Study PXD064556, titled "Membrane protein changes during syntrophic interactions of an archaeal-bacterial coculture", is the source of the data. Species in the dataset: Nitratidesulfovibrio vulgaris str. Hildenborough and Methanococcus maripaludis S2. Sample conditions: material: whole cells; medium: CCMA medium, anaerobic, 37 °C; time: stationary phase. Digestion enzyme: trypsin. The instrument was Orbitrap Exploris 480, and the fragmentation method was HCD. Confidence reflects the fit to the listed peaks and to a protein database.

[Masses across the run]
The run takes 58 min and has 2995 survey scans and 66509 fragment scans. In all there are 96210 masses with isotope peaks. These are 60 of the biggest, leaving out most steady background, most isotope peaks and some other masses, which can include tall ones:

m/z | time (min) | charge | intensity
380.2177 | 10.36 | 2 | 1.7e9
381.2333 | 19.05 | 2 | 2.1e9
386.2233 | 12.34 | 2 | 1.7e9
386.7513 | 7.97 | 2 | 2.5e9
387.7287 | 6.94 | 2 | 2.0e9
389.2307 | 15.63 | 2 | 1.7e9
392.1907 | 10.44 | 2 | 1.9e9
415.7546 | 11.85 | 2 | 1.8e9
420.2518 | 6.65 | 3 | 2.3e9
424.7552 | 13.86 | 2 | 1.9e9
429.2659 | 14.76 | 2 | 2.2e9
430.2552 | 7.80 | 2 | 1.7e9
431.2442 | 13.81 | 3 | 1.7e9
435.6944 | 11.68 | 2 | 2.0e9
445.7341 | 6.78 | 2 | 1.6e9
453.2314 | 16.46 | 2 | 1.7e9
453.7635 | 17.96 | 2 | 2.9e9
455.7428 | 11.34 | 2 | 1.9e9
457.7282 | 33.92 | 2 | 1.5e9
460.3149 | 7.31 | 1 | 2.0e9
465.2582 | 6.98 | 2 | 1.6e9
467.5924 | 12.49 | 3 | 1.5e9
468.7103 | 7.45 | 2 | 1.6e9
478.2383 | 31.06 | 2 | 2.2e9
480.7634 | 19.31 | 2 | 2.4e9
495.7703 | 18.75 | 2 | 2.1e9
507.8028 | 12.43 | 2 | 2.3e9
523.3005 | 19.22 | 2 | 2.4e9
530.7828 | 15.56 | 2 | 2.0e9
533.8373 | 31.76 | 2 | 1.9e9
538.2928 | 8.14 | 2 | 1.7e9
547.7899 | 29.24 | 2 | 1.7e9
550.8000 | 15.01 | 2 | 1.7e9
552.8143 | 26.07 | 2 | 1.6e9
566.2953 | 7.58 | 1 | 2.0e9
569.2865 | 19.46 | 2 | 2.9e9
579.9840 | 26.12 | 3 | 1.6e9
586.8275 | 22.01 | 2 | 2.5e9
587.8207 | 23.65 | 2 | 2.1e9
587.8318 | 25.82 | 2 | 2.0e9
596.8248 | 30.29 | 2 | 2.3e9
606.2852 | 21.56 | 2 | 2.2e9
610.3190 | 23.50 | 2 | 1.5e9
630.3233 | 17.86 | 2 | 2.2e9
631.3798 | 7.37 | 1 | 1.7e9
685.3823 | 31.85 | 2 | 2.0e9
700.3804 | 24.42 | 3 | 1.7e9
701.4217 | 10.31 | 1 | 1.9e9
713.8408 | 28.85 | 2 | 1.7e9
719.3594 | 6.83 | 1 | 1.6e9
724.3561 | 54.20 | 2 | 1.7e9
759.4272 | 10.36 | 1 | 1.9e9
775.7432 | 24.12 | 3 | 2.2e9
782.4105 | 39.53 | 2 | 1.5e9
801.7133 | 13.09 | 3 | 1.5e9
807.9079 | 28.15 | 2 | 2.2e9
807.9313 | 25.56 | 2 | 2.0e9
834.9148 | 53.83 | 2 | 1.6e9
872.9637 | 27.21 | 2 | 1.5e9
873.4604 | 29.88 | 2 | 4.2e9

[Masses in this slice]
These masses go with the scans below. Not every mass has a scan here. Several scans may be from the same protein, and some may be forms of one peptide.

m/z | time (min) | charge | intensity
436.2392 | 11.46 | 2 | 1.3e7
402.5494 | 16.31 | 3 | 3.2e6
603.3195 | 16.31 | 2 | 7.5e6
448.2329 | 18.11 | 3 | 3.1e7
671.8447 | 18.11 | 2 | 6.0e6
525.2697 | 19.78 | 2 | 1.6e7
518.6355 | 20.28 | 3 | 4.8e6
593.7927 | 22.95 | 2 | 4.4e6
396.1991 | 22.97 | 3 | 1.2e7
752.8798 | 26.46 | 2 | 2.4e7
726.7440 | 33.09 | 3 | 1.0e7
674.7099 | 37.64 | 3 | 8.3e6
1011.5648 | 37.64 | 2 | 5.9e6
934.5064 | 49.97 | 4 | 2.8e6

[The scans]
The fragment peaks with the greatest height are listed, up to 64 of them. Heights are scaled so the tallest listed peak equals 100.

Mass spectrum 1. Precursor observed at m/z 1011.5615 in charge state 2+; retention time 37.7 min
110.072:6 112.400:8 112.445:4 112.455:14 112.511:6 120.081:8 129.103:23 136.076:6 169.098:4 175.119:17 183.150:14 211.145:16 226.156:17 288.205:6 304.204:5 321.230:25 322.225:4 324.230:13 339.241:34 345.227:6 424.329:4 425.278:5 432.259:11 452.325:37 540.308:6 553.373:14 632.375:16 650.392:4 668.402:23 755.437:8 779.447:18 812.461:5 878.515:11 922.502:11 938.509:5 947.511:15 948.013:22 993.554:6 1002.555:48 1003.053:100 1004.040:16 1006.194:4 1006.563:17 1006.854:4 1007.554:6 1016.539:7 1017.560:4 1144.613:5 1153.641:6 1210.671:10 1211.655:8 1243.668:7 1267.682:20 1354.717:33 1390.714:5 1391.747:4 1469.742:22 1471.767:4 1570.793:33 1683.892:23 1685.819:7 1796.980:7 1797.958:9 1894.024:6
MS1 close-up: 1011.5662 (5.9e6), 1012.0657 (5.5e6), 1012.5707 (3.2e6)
Peptide call: KPILTDSGGFQVFSLSGLR
Probability correct: 99%
Annotated peaks: Imm-F (120.081), y1 (175.119), internal-PI-CO (183.150), internal-PI (211.145), b2 (226.156), y2 (288.205), b3-H2O (321.230), internal-PIL (324.230), b3 (339.241), y3 (345.227), a4 (424.329), internal-PILT (425.278), y4 (432.259), b4 (452.325), internal-PILTD (540.308), b5 (553.373), y6 (632.375), b6-H2O (650.392), b6 (668.402), b7 (755.437), y7 (779.447), b8 (812.461), y8 (878.515), y18-H2O 2+ (938.509), y18 2+ (947.511), y18 2+ isotope (948.013), precursor-H2O 2+ (1002.555), precursor-NH3 2+ (1003.053), y9 (1006.563), b10 (1016.539), b11 (1144.613), y10 (1153.641), y11 (1210.671), b12 (1243.668), y12 (1267.682), y13 (1354.717), y14 (1469.742), y15 (1570.793), y16 (1683.892), y17 (1796.980), y18 (1894.024)

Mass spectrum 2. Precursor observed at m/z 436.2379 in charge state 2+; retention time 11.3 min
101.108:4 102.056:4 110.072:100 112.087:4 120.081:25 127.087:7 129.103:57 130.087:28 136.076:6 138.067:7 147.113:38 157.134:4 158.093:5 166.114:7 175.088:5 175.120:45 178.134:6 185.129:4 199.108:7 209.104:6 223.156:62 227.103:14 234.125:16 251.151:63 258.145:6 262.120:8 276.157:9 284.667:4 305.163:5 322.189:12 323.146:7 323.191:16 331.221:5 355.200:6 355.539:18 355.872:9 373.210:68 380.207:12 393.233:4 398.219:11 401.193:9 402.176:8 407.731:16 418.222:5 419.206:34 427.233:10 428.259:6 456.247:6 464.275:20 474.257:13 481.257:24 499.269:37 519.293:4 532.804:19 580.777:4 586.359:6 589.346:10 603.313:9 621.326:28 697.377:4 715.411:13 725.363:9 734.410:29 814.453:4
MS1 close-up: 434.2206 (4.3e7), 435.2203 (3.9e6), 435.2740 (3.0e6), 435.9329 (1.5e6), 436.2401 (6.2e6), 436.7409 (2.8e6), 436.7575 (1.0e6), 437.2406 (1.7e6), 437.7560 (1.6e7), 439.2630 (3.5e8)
Peptide call: HLFTPEK
Probability correct: 99%
Annotated peaks: Imm-K (101.108), Imm-E (102.056), Imm-H (110.072), Imm-F (120.081), y1-H2O (129.103), y1-NH3 (130.087), y1 (147.113), internal-TP (199.108), a2 (223.156), internal-PE (227.103), b2 (251.151), y2-H2O (258.145), y2 (276.157), y3-H2O (355.200), y3 (373.210), b3-H2O (380.207), b3 (398.219), precursor-H2O 2+ (427.233), y4-H2O (456.247), y4 (474.257), b4-H2O (481.257), b4 (499.269), y5-H2O (603.313), y5 (621.326), b6 (725.363), y6 (734.410)

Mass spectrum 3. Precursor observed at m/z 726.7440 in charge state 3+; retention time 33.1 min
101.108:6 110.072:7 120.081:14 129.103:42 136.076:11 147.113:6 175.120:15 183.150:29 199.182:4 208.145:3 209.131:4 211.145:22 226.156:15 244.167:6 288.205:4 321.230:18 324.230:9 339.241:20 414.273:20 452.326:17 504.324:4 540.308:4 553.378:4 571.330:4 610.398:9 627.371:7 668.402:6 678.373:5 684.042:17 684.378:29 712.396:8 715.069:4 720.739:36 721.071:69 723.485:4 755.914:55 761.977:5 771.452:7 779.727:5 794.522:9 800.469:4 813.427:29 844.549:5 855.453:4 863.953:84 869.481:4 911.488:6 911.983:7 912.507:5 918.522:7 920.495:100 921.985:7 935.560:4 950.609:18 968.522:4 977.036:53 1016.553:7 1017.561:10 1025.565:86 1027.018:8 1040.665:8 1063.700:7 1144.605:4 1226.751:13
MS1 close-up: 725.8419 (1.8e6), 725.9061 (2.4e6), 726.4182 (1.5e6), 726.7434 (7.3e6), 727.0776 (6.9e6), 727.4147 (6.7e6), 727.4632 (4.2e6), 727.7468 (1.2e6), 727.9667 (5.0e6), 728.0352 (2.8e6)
Against scan 1, this peptide measures about 156.10 Da heavier. Recurring here: scan 1's b2, b3, b4, b5, b6, b10, b11 and y1. Shifted by that mass, divided by the ion's charge: scan 1's y18 2+ to 1025.565 (y19 2+ here).
Peptide call: KPILTDSGGFQVFSLSGLRR
Probability correct: 99%
Annotated peaks: a1 (101.108), Imm-F (120.081), y1 (175.120), internal-PI-CO (183.150), b2-H2O (208.145), b2-NH3 (209.131), internal-PI (211.145), b2 (226.156), b3-H2O (321.230), internal-PIL (324.230), b3 (339.241), b4 (452.326), internal-PILTD (540.308), b5 (553.378), y5-NH3 (571.330), b6 (668.402), y19 3+ (684.042), y19 3+ isotope (684.378), y13 2+ (712.396), precursor-H2O 3+ (720.739), precursor-NH3 3+ (721.071), y14 2+ (755.914), y7-NH3 (771.452), y15 2+ (813.427), y16 2+ (863.953), b9 (869.481), y17-H2O 2+ (911.488), y17-NH3 2+ (911.983), y8-NH3 (918.522), y17 2+ (920.495), y18-NH3 2+ (968.522), y18 2+ (977.036), b10 (1016.553), y19 2+ (1025.565), b11 (1144.605)
Probable co-eluting peptide: KVYLGVALPVPGLK [z=2] - y1 (147.113), y4 (414.273), b4 (504.324), y6 (610.398), y7 (723.485), y8 (794.522), y10 (950.609), y11 (1063.700), y12 (1226.751)

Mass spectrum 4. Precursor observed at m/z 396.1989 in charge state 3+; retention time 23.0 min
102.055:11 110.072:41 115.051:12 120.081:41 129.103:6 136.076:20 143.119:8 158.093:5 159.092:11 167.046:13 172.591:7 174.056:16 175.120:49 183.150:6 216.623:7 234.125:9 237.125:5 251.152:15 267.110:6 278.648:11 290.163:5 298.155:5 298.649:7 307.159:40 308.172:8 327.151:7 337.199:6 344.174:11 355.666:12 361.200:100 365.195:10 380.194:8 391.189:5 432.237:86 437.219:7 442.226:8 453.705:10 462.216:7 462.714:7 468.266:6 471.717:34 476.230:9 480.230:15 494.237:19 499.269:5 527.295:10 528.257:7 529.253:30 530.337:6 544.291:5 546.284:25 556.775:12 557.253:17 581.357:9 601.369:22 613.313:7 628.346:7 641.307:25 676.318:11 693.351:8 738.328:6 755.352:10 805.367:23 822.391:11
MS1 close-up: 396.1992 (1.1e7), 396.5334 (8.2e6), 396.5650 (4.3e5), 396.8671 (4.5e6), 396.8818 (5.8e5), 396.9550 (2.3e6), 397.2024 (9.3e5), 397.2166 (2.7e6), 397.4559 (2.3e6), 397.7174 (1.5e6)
Peptide call: GGLHEFNAWR
Probability correct: 99%
Annotated peaks: Imm-E (102.055), Imm-H (110.072), b2 (115.051), Imm-F (120.081), y1-NH3 (158.093), Imm-W (159.092), y2-NH3 2+ (172.591), y1 (175.120), y3 2+ (216.623), internal-LH (251.152), internal-HE (267.110), internal-GLH (308.172), a4 (337.199), y2-NH3 (344.174), y2 (361.200), b4 (365.195), internal-LHE (380.194), y3 (432.237), internal-GLHE (437.219), y7-NH3 2+ (471.717), b5-H2O (476.230), y7 2+ (480.230), b5 (494.237), y8-NH3 2+ (528.257), y4-NH3 (529.253), y4 (546.284), y9-NH3 2+ (556.775), a6 (613.313), b6 (641.307), y5-NH3 (676.318), y5 (693.351), b7-NH3 (738.328), b7 (755.352), y6-NH3 (805.367), y6 (822.391)

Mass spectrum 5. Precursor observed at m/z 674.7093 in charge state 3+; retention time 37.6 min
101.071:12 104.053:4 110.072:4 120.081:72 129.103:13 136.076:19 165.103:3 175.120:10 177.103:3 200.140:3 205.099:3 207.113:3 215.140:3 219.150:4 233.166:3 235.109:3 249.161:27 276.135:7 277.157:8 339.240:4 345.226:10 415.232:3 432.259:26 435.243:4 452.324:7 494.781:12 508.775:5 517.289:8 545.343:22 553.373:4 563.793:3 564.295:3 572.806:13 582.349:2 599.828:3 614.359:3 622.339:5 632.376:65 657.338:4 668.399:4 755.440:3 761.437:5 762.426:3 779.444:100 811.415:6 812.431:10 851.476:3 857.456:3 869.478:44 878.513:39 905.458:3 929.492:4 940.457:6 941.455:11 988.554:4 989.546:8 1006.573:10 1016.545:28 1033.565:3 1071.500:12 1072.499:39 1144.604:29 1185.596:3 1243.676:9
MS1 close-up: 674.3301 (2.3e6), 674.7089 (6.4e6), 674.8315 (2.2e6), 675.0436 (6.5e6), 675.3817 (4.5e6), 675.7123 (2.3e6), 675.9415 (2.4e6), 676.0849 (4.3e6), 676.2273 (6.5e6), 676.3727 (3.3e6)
The same neutral mass as scan 1, in a different charge state and at about the same time. Shared peaks include scan 1's b12, y1, y3, y4, y6, y7, y8 and y9.
Peptide call: KPILTDSGGFQVFSLSGLR
Probability correct: 99%
Annotated peaks: Imm-Q (101.071), Imm-F (120.081), y1 (175.120), internal-GF-CO (177.103), internal-GF (205.099), internal-FS-CO (207.113), internal-LT (215.140), internal-FS (235.109), internal-FQ (276.135), b3 (339.240), y3 (345.226), y4-NH3 (415.232), y4 (432.259), b9 2+ (435.243), b4 (452.324), y9-H2O 2+ (494.781), b10 2+ (508.775), y5 (545.343), b5 (553.373), b11-NH3 2+ (564.295), b11 2+ (572.806), y6-H2O (614.359), b12 2+ (622.339), y6 (632.376), b6 (668.399), b7 (755.440), y7-H2O (761.437), y7 (779.444), b9 (869.478), y8 (878.513), y9-H2O (988.554), y9-NH3 (989.546), y9 (1006.573), b10 (1016.545), b11 (1144.604), b12 (1243.676)

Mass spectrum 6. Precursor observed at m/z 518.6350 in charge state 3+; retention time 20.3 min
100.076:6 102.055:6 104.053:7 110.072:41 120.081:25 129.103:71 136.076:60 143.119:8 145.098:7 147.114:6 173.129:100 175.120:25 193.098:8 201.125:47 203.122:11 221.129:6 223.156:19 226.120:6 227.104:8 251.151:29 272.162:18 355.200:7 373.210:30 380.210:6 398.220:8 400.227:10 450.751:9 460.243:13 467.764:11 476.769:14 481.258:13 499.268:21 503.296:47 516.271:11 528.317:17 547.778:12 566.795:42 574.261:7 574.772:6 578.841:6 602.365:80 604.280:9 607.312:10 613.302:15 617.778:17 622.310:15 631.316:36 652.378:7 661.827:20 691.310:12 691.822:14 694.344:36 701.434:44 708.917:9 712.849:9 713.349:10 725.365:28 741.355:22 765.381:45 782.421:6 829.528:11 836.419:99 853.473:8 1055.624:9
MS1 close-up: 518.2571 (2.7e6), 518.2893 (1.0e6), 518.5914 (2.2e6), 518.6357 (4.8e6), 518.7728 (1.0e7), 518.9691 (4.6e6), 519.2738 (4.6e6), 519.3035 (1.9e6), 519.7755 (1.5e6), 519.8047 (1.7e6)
Compared with scan 2, the neutral mass is about 682.42 Da heavier. Recurring here: scan 2's b2, b3, b4 and b6. Shifted by that mass: scan 2's y1 to 829.528 (y7 here), y3 to 1055.624 (y9 here).
Peptide call: HLFTPEKVVSIQR
Probability correct: 99%
Annotated peaks: Imm-E (102.055), Imm-H (110.072), Imm-F (120.081), y1 (175.120), a2 (223.156), internal-PE (227.104), b2 (251.151), internal-PEK (355.200), b3-H2O (380.210), b3 (398.220), b8-H2O 2+ (467.764), b8 2+ (476.769), b4-H2O (481.258), b4 (499.268), y4 (503.296), y9 2+ (528.317), y10 2+ (578.841), y5 (602.365), y11 2+ (652.378), y6 (701.434), y12 2+ (708.917), b6 (725.365), y7 (829.528), y9 (1055.624)
Probable co-eluting peptide: SLAASFSPEK [z=2] - y1 (147.114), b2 (201.125), b3 (272.162), y3 (373.210), y4 (460.243), y5 (607.312), y6 (694.344), y7 (765.381), y8 (836.419)

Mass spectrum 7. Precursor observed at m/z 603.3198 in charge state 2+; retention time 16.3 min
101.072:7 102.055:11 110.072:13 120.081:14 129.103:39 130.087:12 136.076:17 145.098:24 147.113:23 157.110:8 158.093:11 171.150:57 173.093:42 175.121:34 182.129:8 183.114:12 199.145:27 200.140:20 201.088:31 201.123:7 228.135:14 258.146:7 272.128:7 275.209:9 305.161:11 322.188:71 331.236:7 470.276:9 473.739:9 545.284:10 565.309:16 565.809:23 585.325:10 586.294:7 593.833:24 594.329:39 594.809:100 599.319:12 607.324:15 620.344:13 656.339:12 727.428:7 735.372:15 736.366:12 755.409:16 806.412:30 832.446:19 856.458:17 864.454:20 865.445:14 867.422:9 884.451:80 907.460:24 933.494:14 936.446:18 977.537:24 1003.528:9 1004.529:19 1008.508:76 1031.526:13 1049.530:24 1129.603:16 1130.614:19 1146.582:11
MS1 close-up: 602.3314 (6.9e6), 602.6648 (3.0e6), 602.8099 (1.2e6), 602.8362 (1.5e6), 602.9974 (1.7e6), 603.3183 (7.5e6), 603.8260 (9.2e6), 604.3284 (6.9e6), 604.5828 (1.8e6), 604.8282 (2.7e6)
Peptide call: RIAEEGVEFR
Probability correct: 99%
Annotated peaks: Imm-E (102.055), Imm-F (120.081), y1-H2O (157.110), y1-NH3 (158.093), y1 (175.121), y2-NH3 (305.161), y2 (322.188), b4 (470.276), precursor-NH3 2+ (594.809), b5 (599.319), y5 (607.324), b6 (656.339), y6 (736.366), b7 (755.409), a8 (856.458), b8-NH3 (867.422), b8 (884.451), y8 (936.446), a9 (1003.528), b9 (1031.526), y9 (1049.530)
Probable co-eluting peptide: AEATGDESIAIK [z=2] - y1 (147.113), b2 (201.088), b3 (272.128), y3 (331.236), y8 (832.446), y9 (933.494), y10 (1004.529)

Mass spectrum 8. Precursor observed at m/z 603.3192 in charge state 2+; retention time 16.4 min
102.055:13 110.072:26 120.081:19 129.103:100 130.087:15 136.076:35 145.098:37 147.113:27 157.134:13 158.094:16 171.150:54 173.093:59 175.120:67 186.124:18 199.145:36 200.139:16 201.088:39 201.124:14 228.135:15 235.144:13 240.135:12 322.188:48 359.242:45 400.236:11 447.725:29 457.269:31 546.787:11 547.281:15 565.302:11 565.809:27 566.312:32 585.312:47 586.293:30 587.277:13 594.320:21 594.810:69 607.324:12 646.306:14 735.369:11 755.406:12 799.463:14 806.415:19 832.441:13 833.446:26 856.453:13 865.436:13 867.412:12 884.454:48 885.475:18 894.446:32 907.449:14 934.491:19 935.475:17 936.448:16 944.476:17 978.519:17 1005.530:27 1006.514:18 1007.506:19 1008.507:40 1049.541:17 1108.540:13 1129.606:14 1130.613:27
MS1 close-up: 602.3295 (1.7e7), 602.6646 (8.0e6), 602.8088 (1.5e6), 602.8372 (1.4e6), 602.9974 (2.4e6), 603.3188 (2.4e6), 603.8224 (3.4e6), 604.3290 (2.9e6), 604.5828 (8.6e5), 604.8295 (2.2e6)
Same precursor as scan 7 and at about the same time. Recurring here: scan 7's b7, b8, y1, y2, y5, y8 and y9.
Peptide call: RIAEEGVEFR
Probability correct: 99%
Annotated peaks: Imm-E (102.055), Imm-F (120.081), y1-NH3 (158.094), y1 (175.120), y2 (322.188), precursor-H2O 2+ (594.320), precursor-NH3 2+ (594.810), y5 (607.324), b7 (755.406), a8 (856.453), b8 (884.454), y8 (936.448), y9 (1049.541)

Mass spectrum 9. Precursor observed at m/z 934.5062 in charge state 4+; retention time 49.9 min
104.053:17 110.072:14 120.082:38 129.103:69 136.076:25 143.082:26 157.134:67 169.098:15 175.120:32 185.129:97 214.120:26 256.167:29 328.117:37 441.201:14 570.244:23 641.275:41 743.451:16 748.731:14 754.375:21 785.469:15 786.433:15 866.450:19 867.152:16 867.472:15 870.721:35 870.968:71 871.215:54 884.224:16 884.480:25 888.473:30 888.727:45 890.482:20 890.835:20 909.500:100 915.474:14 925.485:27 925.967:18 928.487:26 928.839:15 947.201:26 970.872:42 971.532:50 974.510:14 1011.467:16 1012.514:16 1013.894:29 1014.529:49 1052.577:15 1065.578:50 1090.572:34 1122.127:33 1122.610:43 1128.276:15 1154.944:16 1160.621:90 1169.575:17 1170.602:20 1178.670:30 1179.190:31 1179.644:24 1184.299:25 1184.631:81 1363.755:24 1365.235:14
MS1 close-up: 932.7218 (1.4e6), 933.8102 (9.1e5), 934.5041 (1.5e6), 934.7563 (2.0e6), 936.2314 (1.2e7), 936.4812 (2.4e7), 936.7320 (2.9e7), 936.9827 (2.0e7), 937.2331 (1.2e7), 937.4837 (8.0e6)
Peptide call: AIAPDDLEAIGAEIILGNTYHLYLRPGDELVARR
Probability correct: 90%
Annotated peaks: Imm-H (110.072), Imm-Y (136.076), a2 (157.134), internal-AP (169.098), y1 (175.120), b2 (185.129), b3 (256.167), internal-PDD (328.117), internal-PDDL (441.201), internal-PDDLE (570.244), y6 (743.451), y31 4+ (870.721), y31 4+ isotope (870.968), y31 4+ 2nd isotope (871.215), y32 4+ (888.473), y32 4+ isotope (888.727), y23 3+ (890.482), y24 3+ (909.500), y25 3+ (947.201), y26 3+ (970.872), y16-NH3 2+ (971.532), y27 3+ (1013.894), y18 2+ (1065.578), y19 2+ (1122.127), y30 3+ (1128.276), y31 3+ (1160.621), y20 2+ (1178.670), y32 3+ (1184.299), y32 3+ isotope (1184.631), y24 2+ (1363.755)

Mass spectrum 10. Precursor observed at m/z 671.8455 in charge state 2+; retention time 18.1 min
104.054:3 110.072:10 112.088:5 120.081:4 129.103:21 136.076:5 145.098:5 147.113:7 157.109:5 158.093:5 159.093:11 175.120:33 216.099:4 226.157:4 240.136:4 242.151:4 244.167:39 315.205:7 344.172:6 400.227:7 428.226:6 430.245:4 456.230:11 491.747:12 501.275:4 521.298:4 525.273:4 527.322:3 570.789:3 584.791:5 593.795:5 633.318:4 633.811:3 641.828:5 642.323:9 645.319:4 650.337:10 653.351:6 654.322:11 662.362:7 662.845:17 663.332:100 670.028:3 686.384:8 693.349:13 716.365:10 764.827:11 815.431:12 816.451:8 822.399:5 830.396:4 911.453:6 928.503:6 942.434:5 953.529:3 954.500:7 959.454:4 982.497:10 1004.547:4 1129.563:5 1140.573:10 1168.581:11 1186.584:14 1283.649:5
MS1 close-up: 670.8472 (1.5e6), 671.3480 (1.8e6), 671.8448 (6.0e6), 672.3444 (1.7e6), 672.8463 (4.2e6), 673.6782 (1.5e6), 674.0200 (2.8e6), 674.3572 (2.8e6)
Compared with scan 4, the neutral mass is about 156.10 Da heavier. Recurring here: scan 4's y1, y5 and y6. Moved by the same mass: scan 4's b4 to 521.298 (b5 here), b5 to 650.337 (b6 here), b7 to 911.453 (b8 here).
Peptide call: RGGLHEFNAWR
Probability correct: 99%
Annotated peaks: Imm-H (110.072), Imm-R-NH3 (112.088), Imm-F (120.081), y1-H2O (157.109), y1-NH3 (158.093), Imm-W (159.093), y1 (175.120), y2-NH3 (344.172), b8 2+ (456.230), b9 2+ (491.747), b5 (521.298), b10 2+ (584.791), y10 2+ (593.795), b6-NH3 (633.318), b6 (650.337), precursor-H2O 2+ (662.845), precursor-NH3 2+ (663.332), y5 (693.349), y6 (822.399), b8 (911.453), y7-NH3 (942.434), a9 (954.500), y7 (959.454), b9 (982.497), y9 (1129.563), a10 (1140.573), b10 (1168.581), y10 (1186.584)

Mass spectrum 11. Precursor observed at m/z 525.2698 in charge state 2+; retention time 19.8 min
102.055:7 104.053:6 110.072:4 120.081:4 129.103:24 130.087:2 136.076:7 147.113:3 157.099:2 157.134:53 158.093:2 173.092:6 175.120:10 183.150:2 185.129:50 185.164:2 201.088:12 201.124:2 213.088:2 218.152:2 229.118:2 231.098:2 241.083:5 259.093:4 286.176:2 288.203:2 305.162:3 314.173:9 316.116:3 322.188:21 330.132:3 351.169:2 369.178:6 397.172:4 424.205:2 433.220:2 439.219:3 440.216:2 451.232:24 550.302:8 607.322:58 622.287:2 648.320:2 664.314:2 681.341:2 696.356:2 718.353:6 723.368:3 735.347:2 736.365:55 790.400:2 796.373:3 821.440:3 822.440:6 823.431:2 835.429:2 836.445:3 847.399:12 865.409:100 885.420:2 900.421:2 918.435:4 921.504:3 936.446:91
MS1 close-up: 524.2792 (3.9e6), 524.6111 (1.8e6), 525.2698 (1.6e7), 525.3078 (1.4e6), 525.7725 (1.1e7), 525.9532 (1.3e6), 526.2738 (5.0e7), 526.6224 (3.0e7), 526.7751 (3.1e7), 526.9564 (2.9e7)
Relative to scan 8, this peptide measures about 156.10 Da lighter. Recurring here: scan 8's y1, y2, y5 and y8.
Peptide call: IAEEGVEFR
Probability correct: 99%
Annotated peaks: Imm-E (102.055), Imm-F (120.081), internal-GV-CO (129.103), internal-GV (157.099), a2 (157.134), y1-NH3 (158.093), internal-AE-CO (173.092), y1 (175.120), b2 (185.129), internal-AE (201.088), internal-VE-CO (201.124), internal-VE (229.118), internal-EE-CO (231.098), internal-EE-H2O (241.083), internal-EE (259.093), a3 (286.176), y2-NH3 (305.162), b3 (314.173), internal-EEG (316.116), y2 (322.188), internal-AEE (330.132), y7-H2O 2+ (424.205), y3-H2O (433.220), y3 (451.232), y4 (550.302), y5 (607.322), y6-H2O (718.353), y6 (736.365), y7-H2O (847.399), y7 (865.409), y8-H2O (918.435), y8 (936.446)

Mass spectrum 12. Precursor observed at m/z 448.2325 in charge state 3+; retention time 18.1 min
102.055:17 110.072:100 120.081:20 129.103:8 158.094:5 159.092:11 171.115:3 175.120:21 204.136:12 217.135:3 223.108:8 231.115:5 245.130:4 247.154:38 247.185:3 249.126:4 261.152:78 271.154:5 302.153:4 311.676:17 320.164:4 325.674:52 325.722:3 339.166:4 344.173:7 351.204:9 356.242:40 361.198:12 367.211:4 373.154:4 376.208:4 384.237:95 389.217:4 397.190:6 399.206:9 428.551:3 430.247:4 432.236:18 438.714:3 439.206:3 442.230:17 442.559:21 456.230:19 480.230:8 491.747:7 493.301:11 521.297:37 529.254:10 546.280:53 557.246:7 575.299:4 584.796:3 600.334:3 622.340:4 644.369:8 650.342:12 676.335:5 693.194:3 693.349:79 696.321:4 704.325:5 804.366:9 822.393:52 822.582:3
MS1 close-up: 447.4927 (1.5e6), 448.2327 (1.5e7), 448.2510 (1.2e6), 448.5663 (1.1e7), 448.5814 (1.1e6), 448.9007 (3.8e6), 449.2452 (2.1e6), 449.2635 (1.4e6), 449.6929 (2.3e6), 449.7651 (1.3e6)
The same neutral mass as scan 10, at another charge and at about the same time. Shared peaks include scan 10's b5, b6, b8 2+, b9 2+, y1, y5 and y6.
Peptide call: RGGLHEFNAWR
Probability correct: 99%
Annotated peaks: Imm-E (102.055), Imm-H (110.072), Imm-F (120.081), y1-NH3 (158.094), Imm-W (159.092), internal-GL (171.115), y1 (175.120), b5 2+ (261.152), b3 (271.154), b6 2+ (325.674), y2-NH3 (344.173), a4 (356.242), y2 (361.198), b4-NH3 (367.211), b4 (384.237), b7 2+ (399.206), y3 (432.236), precursor-H2O 3+ (442.230), precursor-NH3 3+ (442.559), b8 2+ (456.230), y7 2+ (480.230), b9 2+ (491.747), a5 (493.301), b5 (521.297), y4-NH3 (529.254), y4 (546.280), b6 (650.342), y5 (693.349), y6 (822.393)

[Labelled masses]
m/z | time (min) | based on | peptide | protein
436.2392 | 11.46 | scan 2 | HLFTPEK | tgt
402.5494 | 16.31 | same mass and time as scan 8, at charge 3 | RIAEEGVEFR | tgt
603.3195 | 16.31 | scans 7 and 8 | RIAEEGVEFR | tgt
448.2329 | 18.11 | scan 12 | RGGLHEFNAWR | tgt
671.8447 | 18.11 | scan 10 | RGGLHEFNAWR | tgt
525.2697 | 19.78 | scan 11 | IAEEGVEFR | tgt
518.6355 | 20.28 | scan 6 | HLFTPEKVVSIQR | tgt
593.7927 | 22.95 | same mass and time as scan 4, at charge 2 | GGLHEFNAWR | tgt
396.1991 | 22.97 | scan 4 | GGLHEFNAWR | tgt
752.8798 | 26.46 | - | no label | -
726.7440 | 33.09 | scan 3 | KPILTDSGGFQVFSLSGLRR | tgt
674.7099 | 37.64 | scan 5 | KPILTDSGGFQVFSLSGLR | tgt
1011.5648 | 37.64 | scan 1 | KPILTDSGGFQVFSLSGLR | tgt
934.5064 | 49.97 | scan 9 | AIAPDDLEAIGAEIILGNTYHLYLRPGDELVARR | tgt

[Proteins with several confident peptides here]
- Scans 1, 2, 3, 4, 5, 6, 7, 8, 9, 10, 11 and 12: 9 peptides of Queuine tRNA-ribosyltransferase (tgt, Q72E53, Nitratidesulfovibrio vulgaris). These scans cover residues 44-116 and 124-136 of its 375 residues.